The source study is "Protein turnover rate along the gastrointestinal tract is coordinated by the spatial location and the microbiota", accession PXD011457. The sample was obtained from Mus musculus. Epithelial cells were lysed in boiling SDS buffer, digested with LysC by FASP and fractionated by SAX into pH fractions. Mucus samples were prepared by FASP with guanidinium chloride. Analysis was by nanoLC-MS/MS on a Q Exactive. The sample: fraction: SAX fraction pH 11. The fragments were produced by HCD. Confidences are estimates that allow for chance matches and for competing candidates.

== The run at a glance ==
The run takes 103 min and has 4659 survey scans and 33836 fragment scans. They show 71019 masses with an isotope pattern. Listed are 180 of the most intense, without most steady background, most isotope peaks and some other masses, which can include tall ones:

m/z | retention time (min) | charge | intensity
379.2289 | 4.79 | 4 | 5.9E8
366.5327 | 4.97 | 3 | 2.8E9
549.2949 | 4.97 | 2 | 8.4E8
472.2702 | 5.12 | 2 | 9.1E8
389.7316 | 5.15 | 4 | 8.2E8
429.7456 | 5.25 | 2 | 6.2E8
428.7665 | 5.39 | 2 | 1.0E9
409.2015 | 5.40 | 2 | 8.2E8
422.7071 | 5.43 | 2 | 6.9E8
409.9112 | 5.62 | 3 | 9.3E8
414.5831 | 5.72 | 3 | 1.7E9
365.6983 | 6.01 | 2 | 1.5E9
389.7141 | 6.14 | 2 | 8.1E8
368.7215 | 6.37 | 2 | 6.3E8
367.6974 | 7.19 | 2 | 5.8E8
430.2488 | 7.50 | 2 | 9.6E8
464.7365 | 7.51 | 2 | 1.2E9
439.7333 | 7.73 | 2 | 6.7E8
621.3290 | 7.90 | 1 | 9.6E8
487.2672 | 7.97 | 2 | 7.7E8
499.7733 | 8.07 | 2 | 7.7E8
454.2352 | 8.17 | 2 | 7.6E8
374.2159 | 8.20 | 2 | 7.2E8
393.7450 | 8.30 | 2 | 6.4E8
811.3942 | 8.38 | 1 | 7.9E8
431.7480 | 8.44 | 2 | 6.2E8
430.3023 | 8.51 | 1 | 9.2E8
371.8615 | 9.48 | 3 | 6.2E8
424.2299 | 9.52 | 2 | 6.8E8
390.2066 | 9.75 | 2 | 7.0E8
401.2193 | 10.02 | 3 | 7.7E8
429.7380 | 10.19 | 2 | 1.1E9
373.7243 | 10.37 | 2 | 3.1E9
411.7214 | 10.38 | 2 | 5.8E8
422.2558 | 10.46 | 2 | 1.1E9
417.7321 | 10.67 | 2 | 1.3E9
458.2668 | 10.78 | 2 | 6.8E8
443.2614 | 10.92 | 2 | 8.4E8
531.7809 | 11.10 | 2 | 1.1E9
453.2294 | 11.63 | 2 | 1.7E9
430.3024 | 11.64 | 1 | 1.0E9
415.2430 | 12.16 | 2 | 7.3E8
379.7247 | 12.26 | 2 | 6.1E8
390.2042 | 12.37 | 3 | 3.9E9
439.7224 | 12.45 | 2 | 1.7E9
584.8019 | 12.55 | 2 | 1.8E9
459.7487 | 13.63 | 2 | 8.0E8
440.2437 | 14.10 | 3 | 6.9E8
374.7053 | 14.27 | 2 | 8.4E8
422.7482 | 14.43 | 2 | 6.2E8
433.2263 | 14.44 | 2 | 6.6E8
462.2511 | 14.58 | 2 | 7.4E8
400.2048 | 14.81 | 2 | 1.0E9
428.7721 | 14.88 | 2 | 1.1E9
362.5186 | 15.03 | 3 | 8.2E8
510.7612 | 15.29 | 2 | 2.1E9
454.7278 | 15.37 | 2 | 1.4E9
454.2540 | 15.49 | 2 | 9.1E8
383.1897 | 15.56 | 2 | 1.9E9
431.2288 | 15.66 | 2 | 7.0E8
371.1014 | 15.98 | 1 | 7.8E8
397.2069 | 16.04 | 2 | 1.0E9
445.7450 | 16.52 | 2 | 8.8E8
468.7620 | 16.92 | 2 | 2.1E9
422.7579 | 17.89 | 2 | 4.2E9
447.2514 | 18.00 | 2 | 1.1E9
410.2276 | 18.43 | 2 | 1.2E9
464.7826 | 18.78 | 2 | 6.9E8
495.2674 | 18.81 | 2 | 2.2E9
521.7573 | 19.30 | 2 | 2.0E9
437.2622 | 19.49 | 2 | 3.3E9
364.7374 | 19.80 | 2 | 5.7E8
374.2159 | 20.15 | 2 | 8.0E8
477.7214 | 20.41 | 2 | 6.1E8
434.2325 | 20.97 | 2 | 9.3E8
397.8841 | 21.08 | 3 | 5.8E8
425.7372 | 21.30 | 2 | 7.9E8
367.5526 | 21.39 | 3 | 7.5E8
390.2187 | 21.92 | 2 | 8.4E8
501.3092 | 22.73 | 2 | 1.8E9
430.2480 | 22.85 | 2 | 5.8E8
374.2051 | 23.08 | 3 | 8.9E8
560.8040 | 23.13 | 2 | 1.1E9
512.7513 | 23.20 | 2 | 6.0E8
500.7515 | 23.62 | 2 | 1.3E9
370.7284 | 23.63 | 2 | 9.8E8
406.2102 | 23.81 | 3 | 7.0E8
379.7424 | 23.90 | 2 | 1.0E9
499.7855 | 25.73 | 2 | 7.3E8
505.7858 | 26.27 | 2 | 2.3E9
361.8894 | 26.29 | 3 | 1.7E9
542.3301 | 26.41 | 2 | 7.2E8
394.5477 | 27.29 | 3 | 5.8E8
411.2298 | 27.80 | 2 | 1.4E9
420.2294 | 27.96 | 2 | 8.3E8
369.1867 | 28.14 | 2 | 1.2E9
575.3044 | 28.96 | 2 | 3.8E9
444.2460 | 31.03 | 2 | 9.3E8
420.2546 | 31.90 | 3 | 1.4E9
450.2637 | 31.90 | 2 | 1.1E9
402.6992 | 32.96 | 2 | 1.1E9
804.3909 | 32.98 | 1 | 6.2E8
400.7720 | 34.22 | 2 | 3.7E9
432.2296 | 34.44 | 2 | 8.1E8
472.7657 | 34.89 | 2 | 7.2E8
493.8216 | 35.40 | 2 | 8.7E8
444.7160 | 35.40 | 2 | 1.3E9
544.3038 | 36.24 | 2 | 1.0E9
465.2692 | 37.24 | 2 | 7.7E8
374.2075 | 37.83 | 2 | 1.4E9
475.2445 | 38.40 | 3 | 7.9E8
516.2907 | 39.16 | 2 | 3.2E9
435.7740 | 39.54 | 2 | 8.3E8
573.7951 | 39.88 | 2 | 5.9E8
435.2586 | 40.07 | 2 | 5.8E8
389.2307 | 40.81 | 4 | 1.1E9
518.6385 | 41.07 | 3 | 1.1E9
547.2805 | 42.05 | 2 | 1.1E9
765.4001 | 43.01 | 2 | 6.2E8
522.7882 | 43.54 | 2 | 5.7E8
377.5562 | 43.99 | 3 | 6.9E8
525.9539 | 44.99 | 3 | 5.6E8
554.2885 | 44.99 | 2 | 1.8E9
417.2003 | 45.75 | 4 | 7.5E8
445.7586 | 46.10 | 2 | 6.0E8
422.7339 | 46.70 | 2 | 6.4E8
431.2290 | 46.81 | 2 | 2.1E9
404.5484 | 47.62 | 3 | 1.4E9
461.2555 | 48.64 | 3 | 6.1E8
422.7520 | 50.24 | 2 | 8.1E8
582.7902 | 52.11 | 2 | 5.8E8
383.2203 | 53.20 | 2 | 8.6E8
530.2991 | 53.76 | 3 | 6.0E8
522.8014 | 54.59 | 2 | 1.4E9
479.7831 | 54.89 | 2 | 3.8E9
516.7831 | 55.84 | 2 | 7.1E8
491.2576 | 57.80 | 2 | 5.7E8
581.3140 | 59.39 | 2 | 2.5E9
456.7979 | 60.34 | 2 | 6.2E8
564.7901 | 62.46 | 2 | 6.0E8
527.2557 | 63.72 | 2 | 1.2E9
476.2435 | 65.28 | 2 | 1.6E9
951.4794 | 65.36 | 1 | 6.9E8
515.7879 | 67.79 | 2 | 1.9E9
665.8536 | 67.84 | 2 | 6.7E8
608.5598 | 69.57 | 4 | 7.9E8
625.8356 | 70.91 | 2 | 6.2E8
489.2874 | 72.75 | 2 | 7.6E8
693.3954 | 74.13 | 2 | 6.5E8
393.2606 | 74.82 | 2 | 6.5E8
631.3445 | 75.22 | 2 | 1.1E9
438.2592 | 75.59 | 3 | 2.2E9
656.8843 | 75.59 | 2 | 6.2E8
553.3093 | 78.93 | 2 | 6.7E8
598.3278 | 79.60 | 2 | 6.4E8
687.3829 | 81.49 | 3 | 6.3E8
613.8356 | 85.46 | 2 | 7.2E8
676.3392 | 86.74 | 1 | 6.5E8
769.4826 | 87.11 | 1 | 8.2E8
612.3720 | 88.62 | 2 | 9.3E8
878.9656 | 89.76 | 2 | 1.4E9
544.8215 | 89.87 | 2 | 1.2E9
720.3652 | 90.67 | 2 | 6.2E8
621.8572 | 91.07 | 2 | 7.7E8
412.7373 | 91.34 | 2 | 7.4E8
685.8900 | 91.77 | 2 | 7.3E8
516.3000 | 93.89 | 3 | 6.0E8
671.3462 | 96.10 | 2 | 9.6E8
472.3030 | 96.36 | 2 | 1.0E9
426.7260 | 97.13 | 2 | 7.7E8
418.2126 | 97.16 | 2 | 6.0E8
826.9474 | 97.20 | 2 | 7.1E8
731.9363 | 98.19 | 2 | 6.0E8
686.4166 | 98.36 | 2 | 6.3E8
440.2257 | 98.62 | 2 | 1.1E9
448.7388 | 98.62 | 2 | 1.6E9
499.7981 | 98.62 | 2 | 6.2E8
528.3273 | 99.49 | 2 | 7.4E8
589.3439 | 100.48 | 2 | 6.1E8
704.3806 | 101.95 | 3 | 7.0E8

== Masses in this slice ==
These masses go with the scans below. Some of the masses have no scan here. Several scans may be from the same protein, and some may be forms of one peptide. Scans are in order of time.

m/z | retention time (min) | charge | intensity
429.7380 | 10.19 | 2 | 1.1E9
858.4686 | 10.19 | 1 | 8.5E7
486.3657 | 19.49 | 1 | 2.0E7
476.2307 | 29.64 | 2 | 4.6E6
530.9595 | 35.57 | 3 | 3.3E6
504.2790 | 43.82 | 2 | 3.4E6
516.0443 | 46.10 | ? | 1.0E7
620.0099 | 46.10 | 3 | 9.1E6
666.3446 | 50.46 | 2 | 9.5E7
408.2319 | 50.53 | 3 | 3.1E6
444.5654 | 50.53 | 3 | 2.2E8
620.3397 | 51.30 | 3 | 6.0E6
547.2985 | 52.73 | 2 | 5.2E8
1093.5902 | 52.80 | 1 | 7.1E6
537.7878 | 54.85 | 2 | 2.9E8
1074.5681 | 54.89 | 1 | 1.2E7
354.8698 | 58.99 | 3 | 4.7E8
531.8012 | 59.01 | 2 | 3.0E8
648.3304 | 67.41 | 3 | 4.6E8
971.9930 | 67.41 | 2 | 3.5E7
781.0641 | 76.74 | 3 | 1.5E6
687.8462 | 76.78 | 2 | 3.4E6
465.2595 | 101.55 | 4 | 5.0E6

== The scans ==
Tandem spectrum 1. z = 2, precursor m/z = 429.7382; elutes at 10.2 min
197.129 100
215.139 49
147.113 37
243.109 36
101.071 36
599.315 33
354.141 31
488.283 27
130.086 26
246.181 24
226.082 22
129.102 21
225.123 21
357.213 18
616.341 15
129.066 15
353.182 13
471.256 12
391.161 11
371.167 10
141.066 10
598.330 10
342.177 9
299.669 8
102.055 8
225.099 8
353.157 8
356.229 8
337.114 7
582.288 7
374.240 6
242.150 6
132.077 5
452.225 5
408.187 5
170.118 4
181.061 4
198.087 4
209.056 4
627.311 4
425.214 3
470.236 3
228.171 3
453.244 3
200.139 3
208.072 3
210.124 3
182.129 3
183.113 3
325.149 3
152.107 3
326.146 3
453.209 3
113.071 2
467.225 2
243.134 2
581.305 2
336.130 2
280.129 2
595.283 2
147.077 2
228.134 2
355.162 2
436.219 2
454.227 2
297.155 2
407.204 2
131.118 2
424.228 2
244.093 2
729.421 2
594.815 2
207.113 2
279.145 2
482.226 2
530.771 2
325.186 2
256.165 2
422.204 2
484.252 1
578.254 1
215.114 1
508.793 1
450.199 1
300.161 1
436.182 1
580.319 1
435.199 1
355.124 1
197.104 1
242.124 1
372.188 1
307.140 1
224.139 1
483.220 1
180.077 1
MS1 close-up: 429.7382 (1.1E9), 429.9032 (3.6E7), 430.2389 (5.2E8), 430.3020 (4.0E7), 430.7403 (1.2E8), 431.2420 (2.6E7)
Shortlist:
#1 ELQNQVK | 0.99
From: Keratin, type I cytoskeletal 20 (Krt20, Q9D312) (or a close relative)
Fragment annotation:
- y1, 147.113
- y2, 246.181
- y3, 374.240
- y4, 488.283
- y5, 616.341
- y6, 729.421
- b2, 243.134
- y1-H2O, 129.102
- y1-NH3, 130.086
- y2-H2O, 228.171
- y3-H2O, 356.229
- y3-NH3, 357.213
- y4-NH3, 471.256
- y5-NH3, 599.315
- y5-NH3^2, 300.161
- b2-H2O, 225.123
- b3-H2O, 353.182
- b4-H2O, 467.225
- b5-H2O, 595.283
- a1, 102.055
- a2, 215.139
- internal NQV, 342.177
- internal QNQ, 371.167
- internal QNQV, 470.236
- internal LQNQ, 484.252
- imm. Q, 101.071

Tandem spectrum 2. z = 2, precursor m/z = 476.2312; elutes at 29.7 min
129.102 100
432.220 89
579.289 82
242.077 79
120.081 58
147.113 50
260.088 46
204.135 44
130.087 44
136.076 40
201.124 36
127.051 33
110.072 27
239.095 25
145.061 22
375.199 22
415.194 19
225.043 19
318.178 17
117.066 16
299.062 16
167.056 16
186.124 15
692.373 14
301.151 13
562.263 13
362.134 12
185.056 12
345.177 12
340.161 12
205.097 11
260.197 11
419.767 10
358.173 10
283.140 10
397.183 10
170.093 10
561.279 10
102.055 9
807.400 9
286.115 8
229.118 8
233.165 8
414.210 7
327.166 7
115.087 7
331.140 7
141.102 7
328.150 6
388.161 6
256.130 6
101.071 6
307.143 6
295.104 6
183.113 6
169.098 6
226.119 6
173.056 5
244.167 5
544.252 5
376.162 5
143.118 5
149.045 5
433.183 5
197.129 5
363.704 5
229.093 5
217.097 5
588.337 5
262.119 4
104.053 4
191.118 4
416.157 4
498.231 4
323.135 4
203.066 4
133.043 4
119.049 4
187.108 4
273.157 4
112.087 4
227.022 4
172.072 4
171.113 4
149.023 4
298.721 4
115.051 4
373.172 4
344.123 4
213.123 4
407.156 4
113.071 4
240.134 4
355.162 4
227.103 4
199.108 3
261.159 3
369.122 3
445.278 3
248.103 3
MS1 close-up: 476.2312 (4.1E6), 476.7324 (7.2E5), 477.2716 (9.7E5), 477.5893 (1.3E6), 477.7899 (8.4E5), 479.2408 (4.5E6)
Shortlist:
#1 GSDLFGGNGK | 0.99
From: Keratin, type I cytoskeletal 20 (Krt20, Q9D312) (or a close relative)
Fragment annotation:
- y1, 147.113
- y2, 204.135
- y3, 318.178
- y4, 375.199
- y5, 432.220
- y6, 579.289
- y7, 692.373
- y8, 807.400
- b2, 145.061
- b3, 260.088
- b4, 373.172
- y1-H2O, 129.102
- y1-NH3, 130.087
- y2-H2O, 186.124
- y2-NH3, 187.108
- y3-NH3, 301.151
- y4-NH3, 358.173
- y5-NH3, 415.194
- y6-NH3, 562.263
- b2-H2O, 127.051
- b3-H2O, 242.077
- b4-H2O, 355.162
- a2, 117.066
- a4, 345.177
- internal GG, 115.051
- internal GN, 172.072
- internal SD-H2O, 185.056
- internal DL-CO, 201.124
- internal SD, 203.066
- internal FG, 205.097
- internal GGN, 229.093
- internal DL, 229.118
- internal LF-CO, 233.165
- internal LF, 261.159
- internal FGG, 262.119
- internal GGNG, 286.115
- internal FGGN, 376.162
- imm. F, 120.081

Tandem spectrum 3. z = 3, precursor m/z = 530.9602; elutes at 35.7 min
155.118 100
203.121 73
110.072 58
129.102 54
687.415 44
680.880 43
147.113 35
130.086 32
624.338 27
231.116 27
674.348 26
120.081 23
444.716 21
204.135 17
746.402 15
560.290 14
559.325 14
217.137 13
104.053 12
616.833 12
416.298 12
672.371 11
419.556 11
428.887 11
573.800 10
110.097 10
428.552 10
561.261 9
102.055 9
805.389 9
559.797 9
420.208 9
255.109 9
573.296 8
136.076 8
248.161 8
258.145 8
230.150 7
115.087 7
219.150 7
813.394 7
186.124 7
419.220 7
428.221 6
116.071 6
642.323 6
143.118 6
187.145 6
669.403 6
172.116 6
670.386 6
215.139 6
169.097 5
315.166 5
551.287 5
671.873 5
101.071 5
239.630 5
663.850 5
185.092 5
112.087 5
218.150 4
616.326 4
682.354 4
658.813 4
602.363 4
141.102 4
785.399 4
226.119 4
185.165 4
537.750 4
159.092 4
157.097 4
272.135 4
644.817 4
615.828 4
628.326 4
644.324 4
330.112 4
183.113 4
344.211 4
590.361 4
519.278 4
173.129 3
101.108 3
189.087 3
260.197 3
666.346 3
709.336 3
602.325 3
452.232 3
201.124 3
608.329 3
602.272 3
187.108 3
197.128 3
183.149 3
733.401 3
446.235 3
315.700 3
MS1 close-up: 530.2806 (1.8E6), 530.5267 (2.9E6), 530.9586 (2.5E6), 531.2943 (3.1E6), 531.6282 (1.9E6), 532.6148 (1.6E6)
Shortlist:
#1 VMITTSRDPSSRLK | 0.99
From: U3 small nucleolar ribonucleoprotein protein IMP4 (Imp4, Q8VHZ7)
Fragment annotation:
- y1, 147.113
- y2, 260.197
- y3, 416.298
- y5, 590.361
- y6, 687.415
- y6^2, 344.211
- y11^2, 624.338
- y12^2, 680.880
- y13^2, 746.402
- b2, 231.116
- b12^2, 666.346
- y1-H2O, 129.102
- y1-NH3, 130.086
- y6-H2O, 669.403
- y6-NH3, 670.386
- y11-NH3^2, 615.828
- y12-H2O^2, 671.873
- y12-NH3^2, 672.371
- a2, 203.121
- internal TTSR, 446.235
- imm. K, 101.108
- imm. M, 104.053
- imm. R-NH3, 112.087
- y11-NH3^2 iso1, 616.326

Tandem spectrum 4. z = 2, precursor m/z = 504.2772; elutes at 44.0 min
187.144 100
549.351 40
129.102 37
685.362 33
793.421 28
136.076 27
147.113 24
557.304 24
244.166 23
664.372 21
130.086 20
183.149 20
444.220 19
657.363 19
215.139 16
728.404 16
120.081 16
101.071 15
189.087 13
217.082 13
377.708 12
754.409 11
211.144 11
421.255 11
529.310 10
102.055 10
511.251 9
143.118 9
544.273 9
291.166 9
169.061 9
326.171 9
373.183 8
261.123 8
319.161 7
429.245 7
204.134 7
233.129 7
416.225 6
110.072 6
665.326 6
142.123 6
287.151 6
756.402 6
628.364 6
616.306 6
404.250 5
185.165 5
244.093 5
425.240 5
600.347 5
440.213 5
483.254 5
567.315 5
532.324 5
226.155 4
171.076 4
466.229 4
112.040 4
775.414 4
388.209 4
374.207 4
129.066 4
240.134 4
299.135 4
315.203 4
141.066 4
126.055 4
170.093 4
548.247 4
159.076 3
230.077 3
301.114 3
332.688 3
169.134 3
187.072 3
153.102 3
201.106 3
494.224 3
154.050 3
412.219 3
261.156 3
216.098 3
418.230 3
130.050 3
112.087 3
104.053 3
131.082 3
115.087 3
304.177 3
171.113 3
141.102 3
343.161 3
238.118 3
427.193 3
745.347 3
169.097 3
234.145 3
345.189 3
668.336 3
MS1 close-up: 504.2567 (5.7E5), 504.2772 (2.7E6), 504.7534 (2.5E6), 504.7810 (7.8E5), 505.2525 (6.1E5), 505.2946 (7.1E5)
Shortlist:
#1 TLEDFRVK | 0.90
From: Endoplasmic reticulum-Golgi intermediate compartment protein 3 (Ergic3, Q9CQE7)
Fragment annotation:
- y1, 147.113
- y4, 549.351
- y5, 664.372
- y6, 793.421
- b2, 215.139
- y1-H2O, 129.102
- y1-NH3, 130.086
- y4-NH3, 532.324
- y6-H2O, 775.414
- y6-H2O^2, 388.209
- b3-H2O, 326.171
- b6-NH3, 745.347
- b6-NH3^2, 373.183
- a2, 187.144
- internal EDFR, 548.247
- imm. E, 102.055
- imm. R-NH3, 112.087
- imm. F, 120.081
Further peaks fit a co-eluting peptide: RSEALAGAPLDNAPK, 3+, precursor 503.94. Ions: y2 244.166, y3 315.203, y4 429.245, b4 444.220, y5 544.273, b5 557.304, b7 685.362, y7 754.409, b8 756.402

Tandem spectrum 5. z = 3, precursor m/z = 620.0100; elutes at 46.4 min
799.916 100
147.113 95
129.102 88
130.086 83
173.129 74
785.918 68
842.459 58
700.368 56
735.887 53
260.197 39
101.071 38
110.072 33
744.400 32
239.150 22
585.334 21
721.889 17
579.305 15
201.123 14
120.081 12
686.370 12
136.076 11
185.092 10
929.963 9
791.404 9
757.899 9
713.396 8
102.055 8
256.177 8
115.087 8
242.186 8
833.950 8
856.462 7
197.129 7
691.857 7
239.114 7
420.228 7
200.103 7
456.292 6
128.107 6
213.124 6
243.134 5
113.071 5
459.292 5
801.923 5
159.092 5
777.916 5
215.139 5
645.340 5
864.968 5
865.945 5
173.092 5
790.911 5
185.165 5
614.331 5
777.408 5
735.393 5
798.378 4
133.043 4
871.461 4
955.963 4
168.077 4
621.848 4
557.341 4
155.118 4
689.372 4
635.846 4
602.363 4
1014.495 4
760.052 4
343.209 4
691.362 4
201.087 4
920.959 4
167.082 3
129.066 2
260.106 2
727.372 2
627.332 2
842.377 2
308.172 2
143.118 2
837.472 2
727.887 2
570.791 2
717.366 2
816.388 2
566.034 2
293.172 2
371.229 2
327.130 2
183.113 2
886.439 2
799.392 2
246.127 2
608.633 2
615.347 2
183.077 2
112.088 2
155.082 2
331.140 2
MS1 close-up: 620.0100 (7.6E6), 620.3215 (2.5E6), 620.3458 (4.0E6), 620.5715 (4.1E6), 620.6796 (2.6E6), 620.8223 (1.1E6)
Shortlist:
#1 VRSLEQSNSRLEAQIK | 0.99
From: Keratin, type I cytoskeletal 20 (Krt20, Q9D312) (or a close relative)
Fragment annotation:
- y1, 147.113
- y2, 260.197
- y4, 459.292
- y14^2, 801.923
- b2, 256.177
- b3, 343.209
- b4, 456.292
- b5, 585.334
- b5^2, 293.172
- b6, 713.396
- b10^2, 579.305
- b11^2, 635.846
- b12^2, 700.368
- b13^2, 735.887
- b14^2, 799.916
- b15^2, 856.462
- y1-H2O, 129.102
- y1-NH3, 130.086
- y2-H2O, 242.186
- y3-NH3, 371.229
- y15-NH3^2, 871.461
- b2-NH3, 239.150
- b10-NH3^2, 570.791
- b11-NH3^2, 627.332
- b12-H2O^2, 691.362
- b12-NH3^2, 691.857
- b13-NH3^2, 727.372
- b14-H2O^2, 790.911
- b14-NH3^2, 791.404
- a5, 557.341
- precursor-NH3^3, 614.331
- internal EA-CO, 173.092
- internal SL-CO, 173.129
- internal EA-H2O, 183.077
- internal SL-H2O, 183.113
- internal AQ, 200.103
- internal EA, 201.087
- internal SL, 201.123
- internal LE-CO, 215.139
- internal LE, 243.134
- imm. Q, 101.071
- imm. E, 102.055
- imm. R-NH3, 112.088

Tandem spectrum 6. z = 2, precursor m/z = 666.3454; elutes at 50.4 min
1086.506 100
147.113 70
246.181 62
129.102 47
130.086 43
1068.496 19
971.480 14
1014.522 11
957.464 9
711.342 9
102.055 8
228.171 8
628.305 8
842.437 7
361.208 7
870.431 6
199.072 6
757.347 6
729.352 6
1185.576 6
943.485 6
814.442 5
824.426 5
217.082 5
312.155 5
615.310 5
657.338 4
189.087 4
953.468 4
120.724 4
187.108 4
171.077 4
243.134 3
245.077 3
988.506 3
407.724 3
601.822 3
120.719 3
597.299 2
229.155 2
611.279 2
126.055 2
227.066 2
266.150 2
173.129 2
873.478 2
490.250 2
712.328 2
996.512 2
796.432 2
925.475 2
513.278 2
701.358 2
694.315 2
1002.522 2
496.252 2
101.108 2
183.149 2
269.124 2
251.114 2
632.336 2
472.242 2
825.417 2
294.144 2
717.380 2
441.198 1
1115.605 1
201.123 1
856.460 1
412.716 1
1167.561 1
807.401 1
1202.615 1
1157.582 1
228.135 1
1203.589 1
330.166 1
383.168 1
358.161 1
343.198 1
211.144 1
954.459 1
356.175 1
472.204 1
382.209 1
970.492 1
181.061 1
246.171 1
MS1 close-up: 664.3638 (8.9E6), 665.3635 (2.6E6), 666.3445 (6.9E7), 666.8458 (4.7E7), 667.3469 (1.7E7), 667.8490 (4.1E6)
Shortlist:
#1 ESLERNLEDVK | 0.99
From: Keratin, type I cytoskeletal 20 (Krt20, Q9D312) (or a close relative)
Fragment annotation:
- y1, 147.113
- y2, 246.181
- y3, 361.208
- y4, 490.250
- y6, 717.380
- y7, 873.478
- y8, 1002.522
- y9, 1115.605
- y10^2, 601.822
- b2, 217.082
- b3, 330.166
- b5, 615.310
- b6, 729.352
- b7, 842.437
- b8, 971.480
- b9, 1086.506
- b10, 1185.576
- y1-H2O, 129.102
- y1-NH3, 130.086
- y2-H2O, 228.171
- y2-NH3, 229.155
- y3-H2O, 343.198
- y4-H2O, 472.242
- y7-NH3, 856.460
- b2-H2O, 199.072
- b3-H2O, 312.155
- b4-H2O, 441.198
- b5-H2O, 597.299
- b6-H2O, 711.342
- b6-NH3, 712.328
- b6-H2O^2, 356.175
- b7-H2O, 824.426
- b7-NH3, 825.417
- b7-H2O^2, 412.716
- b8-H2O, 953.468
- b8-NH3, 954.459
- b9-H2O, 1068.496
- b10-H2O, 1167.561
- a1, 102.055
- a2, 189.087
- a6, 701.358
- a7, 814.442
- a8, 943.485
- a10, 1157.582
- precursor-H2O^2, 657.338
- internal SL-CO, 173.129
- internal SL, 201.123
- internal ED-H2O, 227.066
- internal NL, 228.135
- internal LE, 243.134
- internal ED, 245.077
- internal LED, 358.161
- internal NLED, 472.204
- internal LERN, 513.278
- imm. K, 101.108

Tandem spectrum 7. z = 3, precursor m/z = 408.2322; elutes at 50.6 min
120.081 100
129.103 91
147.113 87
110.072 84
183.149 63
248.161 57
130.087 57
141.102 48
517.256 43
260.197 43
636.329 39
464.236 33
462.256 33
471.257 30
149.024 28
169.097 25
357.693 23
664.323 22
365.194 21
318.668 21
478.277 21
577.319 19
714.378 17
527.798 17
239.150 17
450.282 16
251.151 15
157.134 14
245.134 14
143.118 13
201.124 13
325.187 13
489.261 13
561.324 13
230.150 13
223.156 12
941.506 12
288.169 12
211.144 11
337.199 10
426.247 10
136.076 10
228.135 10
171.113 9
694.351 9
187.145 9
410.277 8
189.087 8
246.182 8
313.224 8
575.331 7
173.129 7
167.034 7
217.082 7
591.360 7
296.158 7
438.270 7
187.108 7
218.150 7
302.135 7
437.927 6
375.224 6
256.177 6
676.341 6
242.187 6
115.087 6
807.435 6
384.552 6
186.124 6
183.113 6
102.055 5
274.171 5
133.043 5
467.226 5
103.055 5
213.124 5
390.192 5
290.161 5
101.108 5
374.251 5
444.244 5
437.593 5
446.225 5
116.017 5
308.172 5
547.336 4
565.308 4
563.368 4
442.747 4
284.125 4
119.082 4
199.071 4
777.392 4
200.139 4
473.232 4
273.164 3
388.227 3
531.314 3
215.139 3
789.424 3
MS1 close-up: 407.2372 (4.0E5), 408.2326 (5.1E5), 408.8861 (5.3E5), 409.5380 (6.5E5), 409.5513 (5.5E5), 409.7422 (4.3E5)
Shortlist:
#1 APLGGIHISETK | 0.99
From: Disco-interacting protein 2 homolog A (Dip2a, Q8BWT5)
Fragment annotation:
- y1, 147.113
- y2, 248.161
- y4, 464.236
- y5, 577.319
- y6, 714.378
- y6^2, 357.693
- y8^2, 442.747
- y9, 941.506
- y9^2, 471.257
- y10^2, 527.798
- y11^3, 384.552
- b2, 169.097
- y1-H2O, 129.103
- y1-NH3, 130.087
- y2-H2O, 230.150
- y4-H2O, 446.225
- y9-H2O^2, 462.256
- a2, 141.102
- internal LGG, 228.135
- internal GIH, 308.172
- internal PLGG, 325.187
- internal GGIH, 365.194
- internal PLGGI, 438.270
- internal HISE, 467.226
- internal PLGGIH, 575.331
- imm. K, 101.108
- imm. E, 102.055
- imm. H, 110.072
Further peaks fit a co-eluting peptide: VRTC[Carbamidomethyl]FVSDLK, 3+, precursor 408.89. Ions: b2 256.177, y2 260.197, y3 375.224, b4 517.256, y5 561.324, b5 664.323

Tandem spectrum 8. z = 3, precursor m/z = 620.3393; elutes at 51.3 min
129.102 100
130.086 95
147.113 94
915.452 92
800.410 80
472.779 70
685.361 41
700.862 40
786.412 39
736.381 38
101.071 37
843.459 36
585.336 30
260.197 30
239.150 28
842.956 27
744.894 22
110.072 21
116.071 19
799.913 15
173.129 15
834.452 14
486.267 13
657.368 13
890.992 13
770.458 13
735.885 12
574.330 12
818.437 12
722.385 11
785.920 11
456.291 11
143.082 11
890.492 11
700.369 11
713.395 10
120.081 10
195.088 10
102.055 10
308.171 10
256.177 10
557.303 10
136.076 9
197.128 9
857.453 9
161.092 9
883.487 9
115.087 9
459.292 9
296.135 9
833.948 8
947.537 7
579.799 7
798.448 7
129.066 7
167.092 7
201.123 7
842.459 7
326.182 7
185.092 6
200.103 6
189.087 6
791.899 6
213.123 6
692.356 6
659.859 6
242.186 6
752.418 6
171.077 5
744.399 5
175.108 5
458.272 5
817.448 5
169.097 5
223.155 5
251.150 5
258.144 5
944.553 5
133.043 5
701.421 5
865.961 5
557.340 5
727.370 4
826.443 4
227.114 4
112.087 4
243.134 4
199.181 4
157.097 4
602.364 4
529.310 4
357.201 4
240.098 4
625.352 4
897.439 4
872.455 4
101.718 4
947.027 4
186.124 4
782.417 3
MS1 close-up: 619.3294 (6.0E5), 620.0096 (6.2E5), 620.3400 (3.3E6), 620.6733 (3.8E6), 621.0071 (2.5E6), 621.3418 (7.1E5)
Compared with scan 5, the neutral mass is about 0.99 Da heavier. Recurring here: scan 5's b2, b4, b5, b6, y1, y2 and y4. Shifted by that mass, divided by the ion's charge: scan 5's b10^2 to 579.799, b12^2 to 700.862, b13^2 to 736.381, b14^2 to 800.410.
Shortlist:
#1 VRSLEQSN[Deamidated]SRLEAQIK | 0.99
From: Keratin, type I cytoskeletal 20 (Krt20, Q9D312) (or a close relative)
Fragment annotation:
- y1, 147.113
- y2, 260.197
- y4, 459.292
- y6, 701.421
- y8, 944.553
- y8^2, 472.779
- b2, 256.177
- b4, 456.291
- b5, 585.336
- b6, 713.395
- b6^2, 357.201
- b8, 915.452
- b10^2, 579.799
- b12^2, 700.862
- b13^2, 736.381
- b14^2, 800.410
- y1-H2O, 129.102
- y1-NH3, 130.086
- y2-H2O, 242.186
- b2-NH3, 239.150
- b2-NH3^2, 120.081
- b3-NH3, 326.182
- b7-H2O, 782.417
- b8-H2O, 897.439
- b13-H2O^2, 727.370
- b14-NH3^2, 791.899
- a5, 557.340
- internal SL-CO, 173.129
- internal AQ, 200.103
- internal SL, 201.123
- internal LE, 243.134
- internal RSLE, 486.267
- imm. Q, 101.071
- imm. E, 102.055
- imm. R-NH3, 112.087

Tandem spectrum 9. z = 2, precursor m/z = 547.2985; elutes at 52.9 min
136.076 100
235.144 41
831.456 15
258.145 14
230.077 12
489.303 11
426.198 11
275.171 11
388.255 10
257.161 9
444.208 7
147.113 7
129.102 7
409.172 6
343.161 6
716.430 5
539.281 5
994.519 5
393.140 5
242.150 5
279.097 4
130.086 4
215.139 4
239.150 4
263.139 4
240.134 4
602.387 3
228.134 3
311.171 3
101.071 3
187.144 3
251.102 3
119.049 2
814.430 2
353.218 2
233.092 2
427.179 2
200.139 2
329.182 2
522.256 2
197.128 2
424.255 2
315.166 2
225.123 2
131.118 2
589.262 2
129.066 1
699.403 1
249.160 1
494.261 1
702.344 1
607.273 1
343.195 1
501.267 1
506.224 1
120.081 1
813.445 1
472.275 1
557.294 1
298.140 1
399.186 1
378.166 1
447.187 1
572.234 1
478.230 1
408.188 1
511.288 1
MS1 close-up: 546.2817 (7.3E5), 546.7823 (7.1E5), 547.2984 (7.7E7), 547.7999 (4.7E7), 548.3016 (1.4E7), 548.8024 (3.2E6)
Shortlist:
#1 VYDNLTLQK | 0.99
From: Keratin, type I cytoskeletal 20 (Krt20, Q9D312) (or a close relative)
Fragment annotation:
- y1, 147.113
- y2, 275.171
- y3, 388.255
- y4, 489.303
- y5, 602.387
- y6, 716.430
- y7, 831.456
- y8, 994.519
- b2, 263.139
- b3, 378.166
- y1-H2O, 129.102
- y1-NH3, 130.086
- y2-H2O, 257.161
- y2-NH3, 258.145
- y4-NH3, 472.275
- y6-NH3, 699.403
- y7-H2O, 813.445
- y7-NH3, 814.430
- a2, 235.144
- internal LT-CO, 187.144
- internal LT-H2O, 197.128
- internal NL-CO, 200.139
- internal LT, 215.139
- internal NL, 228.134
- internal DN, 230.077
- internal LQ, 242.150
- internal YD-CO, 251.102
- internal YD, 279.097
- internal NLT-H2O, 311.171
- internal NLT, 329.182
- internal DNL, 343.161
- internal TLQ, 343.195
- internal YDN, 393.140
- internal DNLT, 444.208
- internal YDNL, 506.224
- imm. Q, 101.071
- imm. Y, 136.076

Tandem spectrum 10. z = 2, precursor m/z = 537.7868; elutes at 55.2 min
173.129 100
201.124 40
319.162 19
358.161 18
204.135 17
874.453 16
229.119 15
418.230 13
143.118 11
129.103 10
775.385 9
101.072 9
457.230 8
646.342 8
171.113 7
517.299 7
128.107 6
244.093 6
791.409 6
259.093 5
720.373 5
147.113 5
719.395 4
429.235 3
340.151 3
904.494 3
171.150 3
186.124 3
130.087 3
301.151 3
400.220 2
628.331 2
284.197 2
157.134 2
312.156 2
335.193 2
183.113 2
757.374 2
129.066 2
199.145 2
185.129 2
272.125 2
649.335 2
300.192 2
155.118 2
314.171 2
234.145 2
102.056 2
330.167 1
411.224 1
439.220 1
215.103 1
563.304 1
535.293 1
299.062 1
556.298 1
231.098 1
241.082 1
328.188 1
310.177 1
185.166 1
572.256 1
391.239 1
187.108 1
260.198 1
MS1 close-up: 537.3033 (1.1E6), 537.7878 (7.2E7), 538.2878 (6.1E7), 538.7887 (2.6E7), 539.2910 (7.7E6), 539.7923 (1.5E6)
Shortlist:
#1 TVVEEVVDGK | 0.99
From: Keratin, type I cytoskeletal 20 (Krt20, Q9D312) (or a close relative)
Fragment annotation:
- y1, 147.113
- y2, 204.135
- y3, 319.162
- y4, 418.230
- y5, 517.299
- y6, 646.342
- y7, 775.385
- y8, 874.453
- b2, 201.124
- b3, 300.192
- b4, 429.235
- y1-H2O, 129.103
- y1-NH3, 130.087
- y2-H2O, 186.124
- y2-NH3, 187.108
- y3-H2O, 301.151
- y4-H2O, 400.220
- y6-H2O, 628.331
- y7-H2O, 757.374
- b2-H2O, 183.113
- b4-H2O, 411.224
- a2, 173.129
- internal VV-CO, 171.150
- internal VV, 199.145
- internal VD, 215.103
- internal VE, 229.119
- internal EE-CO, 231.098
- internal EE-H2O, 241.082
- internal EE, 259.093
- internal VDG, 272.125
- internal VVE-H2O, 310.177
- internal VVD, 314.171
- internal VVE, 328.188
- internal VEE-H2O, 340.151
- internal VEE, 358.161
- internal VVEE, 457.230
- imm. E, 102.056
Further peaks fit a co-eluting peptide: AVLAANGSMLK, 2+, precursor 537.80. Ions: b2 171.113, y2 260.198, b3 284.197, y3 391.239, y5 535.293, y6 649.335, y7 720.373, y8 791.409, y9 904.494

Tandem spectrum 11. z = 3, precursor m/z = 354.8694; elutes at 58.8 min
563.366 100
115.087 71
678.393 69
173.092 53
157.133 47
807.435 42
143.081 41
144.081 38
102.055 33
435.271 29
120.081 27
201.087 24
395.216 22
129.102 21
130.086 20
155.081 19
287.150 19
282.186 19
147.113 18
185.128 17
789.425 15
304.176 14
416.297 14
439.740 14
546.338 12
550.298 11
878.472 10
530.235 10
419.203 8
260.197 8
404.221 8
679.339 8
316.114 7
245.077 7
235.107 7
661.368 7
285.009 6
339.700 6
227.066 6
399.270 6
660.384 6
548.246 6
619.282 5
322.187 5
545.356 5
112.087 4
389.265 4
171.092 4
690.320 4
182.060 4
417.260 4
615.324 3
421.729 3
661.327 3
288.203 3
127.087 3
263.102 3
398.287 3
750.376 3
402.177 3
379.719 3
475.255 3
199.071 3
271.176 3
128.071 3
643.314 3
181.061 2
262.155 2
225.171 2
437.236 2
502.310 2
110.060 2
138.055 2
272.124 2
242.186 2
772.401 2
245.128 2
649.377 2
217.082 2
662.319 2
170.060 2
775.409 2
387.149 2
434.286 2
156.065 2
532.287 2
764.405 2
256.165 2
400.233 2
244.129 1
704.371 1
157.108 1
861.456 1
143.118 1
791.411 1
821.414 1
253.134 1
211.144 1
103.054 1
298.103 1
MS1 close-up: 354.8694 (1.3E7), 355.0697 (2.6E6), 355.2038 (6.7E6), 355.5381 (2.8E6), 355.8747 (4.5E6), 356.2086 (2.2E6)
Shortlist:
#1 LAAEDFRLK | 0.99
From: Keratin, type I cytoskeletal 20 (Krt20, Q9D312) (or a close relative)
Fragment annotation:
- y1, 147.113
- y2, 260.197
- y3, 416.297
- y4, 563.366
- y4^2, 282.186
- y5, 678.393
- y5^2, 339.700
- y6, 807.435
- y6^2, 404.221
- y7, 878.472
- y7^2, 439.740
- y8^2, 475.255
- b2, 185.128
- b3, 256.165
- y1-H2O, 129.102
- y1-NH3, 130.086
- y2-H2O, 242.186
- y3-H2O, 398.287
- y3-NH3, 399.270
- y4-H2O, 545.356
- y4-NH3, 546.338
- y5-H2O, 660.384
- y5-NH3, 661.368
- y6-H2O, 789.425
- y6-H2O^2, 395.216
- a2, 157.133
- internal AA-CO, 115.087
- internal AA, 143.081
- internal AE-CO, 173.092
- internal AE, 201.087
- internal ED-CO, 217.082
- internal ED-H2O, 227.066
- internal DF-CO, 235.107
- internal ED, 245.077
- internal DF, 263.102
- internal AAE, 272.124
- internal AED-H2O, 298.103
- internal FR, 304.176
- internal AED, 316.114
- internal AAED, 387.149
- internal FRL, 417.260
- internal DFR, 419.203
- internal DFRL, 532.287
- internal EDFR, 548.246
- imm. E, 102.055
- imm. R-NH3, 112.087
- imm. F, 120.081

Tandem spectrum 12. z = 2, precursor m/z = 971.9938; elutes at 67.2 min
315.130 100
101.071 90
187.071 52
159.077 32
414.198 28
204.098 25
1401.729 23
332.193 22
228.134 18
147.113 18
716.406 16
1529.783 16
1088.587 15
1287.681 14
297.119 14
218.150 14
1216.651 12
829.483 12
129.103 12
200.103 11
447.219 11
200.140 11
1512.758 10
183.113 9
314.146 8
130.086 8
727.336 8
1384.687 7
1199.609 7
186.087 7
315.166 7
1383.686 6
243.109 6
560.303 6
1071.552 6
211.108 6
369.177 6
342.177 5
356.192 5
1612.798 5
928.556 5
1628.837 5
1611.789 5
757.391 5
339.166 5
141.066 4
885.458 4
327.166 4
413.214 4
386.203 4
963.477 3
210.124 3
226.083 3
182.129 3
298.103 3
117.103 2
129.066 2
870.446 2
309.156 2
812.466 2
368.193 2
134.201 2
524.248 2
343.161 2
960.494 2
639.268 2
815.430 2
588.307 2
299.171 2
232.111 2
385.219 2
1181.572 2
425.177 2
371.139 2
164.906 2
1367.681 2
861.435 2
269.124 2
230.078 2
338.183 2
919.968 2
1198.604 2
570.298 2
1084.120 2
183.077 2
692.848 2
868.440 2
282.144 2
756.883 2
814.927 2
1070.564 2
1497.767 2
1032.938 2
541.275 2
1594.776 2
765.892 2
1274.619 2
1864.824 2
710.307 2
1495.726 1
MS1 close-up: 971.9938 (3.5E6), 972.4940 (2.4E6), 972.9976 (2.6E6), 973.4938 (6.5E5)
Shortlist:
#1 DAQVQNAQC[Carbamidomethyl]VLRIDNAK | 0.99
From: Keratin, type I cytoskeletal 20 (Krt20, Q9D312) (or a close relative)
Fragment annotation:
- y1, 147.113
- y2, 218.150
- y3, 332.193
- y4, 447.219
- y5, 560.303
- y6, 716.406
- y7, 829.483
- y8, 928.556
- y9, 1088.587
- y10, 1216.651
- y11, 1287.681
- y12, 1401.729
- y13, 1529.783
- y14^2, 814.927
- b2, 187.071
- b3, 315.130
- b4, 414.198
- b7, 727.336
- b12, 1383.686
- b14, 1611.789
- y1-H2O, 129.103
- y1-NH3, 130.086
- y2-H2O, 200.140
- y3-NH3, 315.166
- y7-NH3, 812.466
- y9-NH3, 1071.552
- y10-NH3, 1199.609
- y12-NH3, 1384.687
- y12-NH3^2, 692.848
- y13-NH3, 1512.758
- y13-NH3^2, 756.883
- y15-NH3^2, 870.446
- b3-H2O, 297.119
- b3-NH3, 298.103
- b5-H2O, 524.248
- b6-NH3, 639.268
- b7-NH3, 710.307
- b14-NH3, 1594.776
- a2, 159.077
- a4, 386.203
- precursor-NH3^2, 963.477
- internal NA, 186.087
- internal AQ, 200.103
- internal QV, 228.134
- internal DN, 230.078
- internal QN, 243.109
- internal AQV, 299.171
- internal QNA, 314.146
- internal VQN, 342.177
- internal IDN, 343.161
- internal QVQ, 356.192
- internal RID, 385.219
- internal VQNA, 413.214
- imm. Q, 101.071
- y14^2 iso1, 815.430
- b14 iso1, 1612.798

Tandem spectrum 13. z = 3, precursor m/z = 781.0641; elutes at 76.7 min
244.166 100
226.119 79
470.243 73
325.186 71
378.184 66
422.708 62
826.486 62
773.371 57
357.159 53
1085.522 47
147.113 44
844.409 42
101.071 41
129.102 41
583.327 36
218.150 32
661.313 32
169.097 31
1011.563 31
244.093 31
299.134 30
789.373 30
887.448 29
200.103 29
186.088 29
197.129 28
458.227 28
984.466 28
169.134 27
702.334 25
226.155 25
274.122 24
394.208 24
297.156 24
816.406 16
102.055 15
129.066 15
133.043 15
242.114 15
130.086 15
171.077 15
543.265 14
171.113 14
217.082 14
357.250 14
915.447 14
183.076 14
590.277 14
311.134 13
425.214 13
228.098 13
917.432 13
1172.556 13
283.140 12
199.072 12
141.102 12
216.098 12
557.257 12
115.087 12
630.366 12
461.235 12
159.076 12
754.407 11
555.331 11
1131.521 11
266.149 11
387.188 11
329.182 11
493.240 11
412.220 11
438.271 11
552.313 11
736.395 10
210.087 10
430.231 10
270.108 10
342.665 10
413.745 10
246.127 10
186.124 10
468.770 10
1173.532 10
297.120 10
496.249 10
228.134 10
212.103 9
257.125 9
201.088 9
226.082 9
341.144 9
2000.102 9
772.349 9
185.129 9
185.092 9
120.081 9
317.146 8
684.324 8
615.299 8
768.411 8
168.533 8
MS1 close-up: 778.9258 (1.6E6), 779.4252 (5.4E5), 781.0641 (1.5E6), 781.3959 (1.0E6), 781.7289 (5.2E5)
Shortlist:
#1 RMQQASAAASEAQGQPVC[Carbamidomethyl]LLPK | 0.99
From: Arginyl-tRNA--protein transferase 1 (Ate1, Q9Z2A5)
Fragment annotation:
- y1, 147.113
- y2, 244.166
- y3, 357.250
- y5, 630.366
- y7, 826.486
- y7^2, 413.745
- y9, 1011.563
- b5, 615.299
- b6, 702.334
- b7, 773.371
- b7^2, 387.188
- b8, 844.409
- b8^2, 422.708
- b9, 915.447
- b9^2, 458.227
- b11, 1131.521
- y1-H2O, 129.102
- y1-NH3, 130.086
- y2-H2O, 226.155
- b6-H2O, 684.324
- b6-H2O^2, 342.665
- b7-H2O^2, 378.184
- b10-H2O, 984.466
- b11-H2O^2, 557.257
- a9, 887.448
- internal AQG, 257.125
- internal GQP, 283.140
- internal QPV, 325.186
- internal PVC[Carbamidomethyl], 357.159
- internal PVC[Carbamidomethyl]L, 470.243
- internal PVC[Carbamidomethyl]LL, 583.327
- imm. Q, 101.071
- imm. E, 102.055
- imm. C(cam), 133.043

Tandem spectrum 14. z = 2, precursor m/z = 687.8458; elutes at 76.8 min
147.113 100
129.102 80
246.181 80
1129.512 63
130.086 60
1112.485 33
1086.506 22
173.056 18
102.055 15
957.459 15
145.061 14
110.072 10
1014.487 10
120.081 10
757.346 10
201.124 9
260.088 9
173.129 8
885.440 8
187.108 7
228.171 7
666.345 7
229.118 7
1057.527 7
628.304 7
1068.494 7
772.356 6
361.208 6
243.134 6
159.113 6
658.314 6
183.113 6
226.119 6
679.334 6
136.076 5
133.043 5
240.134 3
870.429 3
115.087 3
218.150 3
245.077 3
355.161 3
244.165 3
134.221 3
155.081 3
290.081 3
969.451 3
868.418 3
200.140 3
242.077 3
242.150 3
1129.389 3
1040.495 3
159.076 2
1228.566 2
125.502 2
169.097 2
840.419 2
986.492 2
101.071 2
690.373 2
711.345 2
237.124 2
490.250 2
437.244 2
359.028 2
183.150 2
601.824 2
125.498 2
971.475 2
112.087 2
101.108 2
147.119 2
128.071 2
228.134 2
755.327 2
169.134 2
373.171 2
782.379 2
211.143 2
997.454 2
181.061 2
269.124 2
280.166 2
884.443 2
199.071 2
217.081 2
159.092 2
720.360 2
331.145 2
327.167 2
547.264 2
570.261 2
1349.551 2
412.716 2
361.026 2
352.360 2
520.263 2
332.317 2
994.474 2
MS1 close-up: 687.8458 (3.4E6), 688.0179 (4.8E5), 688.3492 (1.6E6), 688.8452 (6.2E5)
Against scan 6, this peptide measures about 43.00 Da heavier. Recurring here: that scan's y1, y2, y3, y4 and y10^2. Moved by the same mass: scan 6's b2 to 260.088, b3 to 373.171, b5 to 658.314, b6 to 772.356, b7 to 885.440.
Shortlist:
#1 [Carbamyl]-ESLERNLEDVK | 0.90
From: Keratin, type I cytoskeletal 20 (Krt20, Q9D312) (or a close relative)
Fragment annotation:
- y1, 147.113
- y2, 246.181
- y3, 361.208
- y4, 490.250
- y7^2, 437.244
- y10^2, 601.824
- b1, 173.056
- b2, 260.088
- b3, 373.171
- b5, 658.314
- b6, 772.356
- b7, 885.440
- b8, 1014.487
- b9, 1129.512
- y1-H2O, 129.102
- y1-NH3, 130.086
- y2-H2O, 228.171
- b2-H2O, 242.077
- b3-H2O, 355.161
- b6-NH3, 755.327
- b7-NH3, 868.418
- b8-NH3, 997.454
- b9-NH3, 1112.485
- a1, 145.061
- a8, 986.492
- precursor-NH3^2, 679.334
- internal SL-CO, 173.129
- internal SL-H2O, 183.113
- internal NL-CO, 200.140
- internal SL, 201.124
- internal ED-CO, 217.081
- internal NL, 228.134
- internal LE, 243.134
- internal ED, 245.077
- imm. K, 101.108
- imm. E, 102.055
- imm. R-NH3, 112.087

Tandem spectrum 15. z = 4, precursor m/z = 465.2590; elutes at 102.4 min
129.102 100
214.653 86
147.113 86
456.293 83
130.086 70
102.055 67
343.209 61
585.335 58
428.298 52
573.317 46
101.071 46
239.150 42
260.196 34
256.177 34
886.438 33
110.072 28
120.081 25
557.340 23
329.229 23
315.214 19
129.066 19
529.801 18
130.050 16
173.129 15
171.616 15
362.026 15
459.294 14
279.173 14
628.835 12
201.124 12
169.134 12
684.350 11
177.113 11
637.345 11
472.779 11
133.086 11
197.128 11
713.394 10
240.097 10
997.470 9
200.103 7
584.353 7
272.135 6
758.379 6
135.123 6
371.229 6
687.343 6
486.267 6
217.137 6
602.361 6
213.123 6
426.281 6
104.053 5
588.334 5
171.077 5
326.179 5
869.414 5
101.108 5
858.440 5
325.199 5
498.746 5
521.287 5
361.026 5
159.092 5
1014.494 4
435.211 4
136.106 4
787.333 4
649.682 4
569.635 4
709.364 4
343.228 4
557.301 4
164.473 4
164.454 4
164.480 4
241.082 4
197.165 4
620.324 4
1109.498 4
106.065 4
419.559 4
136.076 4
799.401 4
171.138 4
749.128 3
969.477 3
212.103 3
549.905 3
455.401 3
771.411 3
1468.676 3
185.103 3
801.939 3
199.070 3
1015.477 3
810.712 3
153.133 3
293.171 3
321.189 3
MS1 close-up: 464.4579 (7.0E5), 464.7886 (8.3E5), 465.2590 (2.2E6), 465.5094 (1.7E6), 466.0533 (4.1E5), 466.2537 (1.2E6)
Same neutral mass as scan 5, in a different charge state, but 56 min later. Shared peaks include that scan's b3, b4, b5, b5^2, b6, y1, y2 and y4.
Shortlist:
#1 VRSLEQSNSRLEAQIK | 0.99
From: Keratin, type I cytoskeletal 20 (Krt20, Q9D312) (or a close relative)
Fragment annotation:
- y1, 147.113
- y2, 260.196
- y4, 459.294
- y5, 588.334
- y8^2, 472.779
- y9^2, 529.801
- y10^2, 573.317
- y11^2, 637.345
- b2, 256.177
- b3, 343.209
- b4, 456.293
- b5, 585.335
- b5^2, 293.171
- b6, 713.394
- y1-H2O, 129.102
- y1-NH3, 130.086
- y3-NH3, 371.229
- y9-NH3^2, 521.287
- y11-NH3^2, 628.835
- b2-NH3, 239.150
- b3-H2O, 325.199
- b3-NH3, 326.179
- a3, 315.214
- a4, 428.298
- a5, 557.340
- internal SL-CO, 173.129
- internal AQ, 200.103
- internal SL, 201.124
- internal RSLE, 486.267
- imm. Q, 101.071
- imm. K, 101.108
- imm. E, 102.055

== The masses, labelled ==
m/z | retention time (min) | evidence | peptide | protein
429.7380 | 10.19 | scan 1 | ELQNQVK | Krt20 (or a close relative)
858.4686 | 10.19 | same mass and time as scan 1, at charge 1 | ELQNQVK | Krt20 (or a close relative)
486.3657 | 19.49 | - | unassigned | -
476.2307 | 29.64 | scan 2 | GSDLFGGNGK | Krt20 (or a close relative)
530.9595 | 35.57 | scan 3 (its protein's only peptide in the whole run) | VMITTSRDPSSRLK | Imp4 (rests on one peptide)
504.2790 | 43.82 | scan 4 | TLEDFRVK | Ergic3
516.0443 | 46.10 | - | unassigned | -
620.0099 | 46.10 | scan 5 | VRSLEQSNSRLEAQIK | Krt20 (or a close relative)
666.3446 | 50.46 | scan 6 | ESLERNLEDVK | Krt20 (or a close relative)
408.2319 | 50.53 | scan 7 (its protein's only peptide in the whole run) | APLGGIHISETK | Dip2a (rests on one peptide)
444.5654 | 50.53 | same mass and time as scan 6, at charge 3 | ESLERNLEDVK | Krt20 (or a close relative)
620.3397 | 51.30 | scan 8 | VRSLEQSN[Deamidated]SRLEAQIK | Krt20 (or a close relative)
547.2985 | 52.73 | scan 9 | VYDNLTLQK | Krt20 (or a close relative)
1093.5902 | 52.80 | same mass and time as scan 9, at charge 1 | VYDNLTLQK | Krt20 (or a close relative)
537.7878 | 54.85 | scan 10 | TVVEEVVDGK | Krt20 (or a close relative)
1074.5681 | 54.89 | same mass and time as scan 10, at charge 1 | TVVEEVVDGK | Krt20 (or a close relative)
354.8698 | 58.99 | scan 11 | LAAEDFRLK | Krt20 (or a close relative)
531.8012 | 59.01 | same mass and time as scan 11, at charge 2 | LAAEDFRLK | Krt20 (or a close relative)
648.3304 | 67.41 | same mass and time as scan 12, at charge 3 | DAQVQNAQC[Carbamidomethyl]VLRIDNAK | Krt20 (or a close relative)
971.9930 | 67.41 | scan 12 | DAQVQNAQC[Carbamidomethyl]VLRIDNAK | Krt20 (or a close relative)
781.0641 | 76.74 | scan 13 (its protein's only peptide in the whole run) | RMQQASAAASEAQGQPVC[Carbamidomethyl]LLPK | Ate1 (rests on one peptide)
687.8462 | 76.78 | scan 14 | [Carbamyl]-ESLERNLEDVK | Krt20 (or a close relative)
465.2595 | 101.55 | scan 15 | VRSLEQSNSRLEAQIK | Krt20 (or a close relative)

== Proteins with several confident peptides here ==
- Scans 1, 2, 5, 6, 8, 9, 10, 11, 12, 14 and 15: 8 peptides of Keratin, type I cytoskeletal 20 (Krt20, Q9D312). These scans cover residues 69-78, 95-110, 133-165, 186-194, 315-325 and 409-418 of its 431 residues.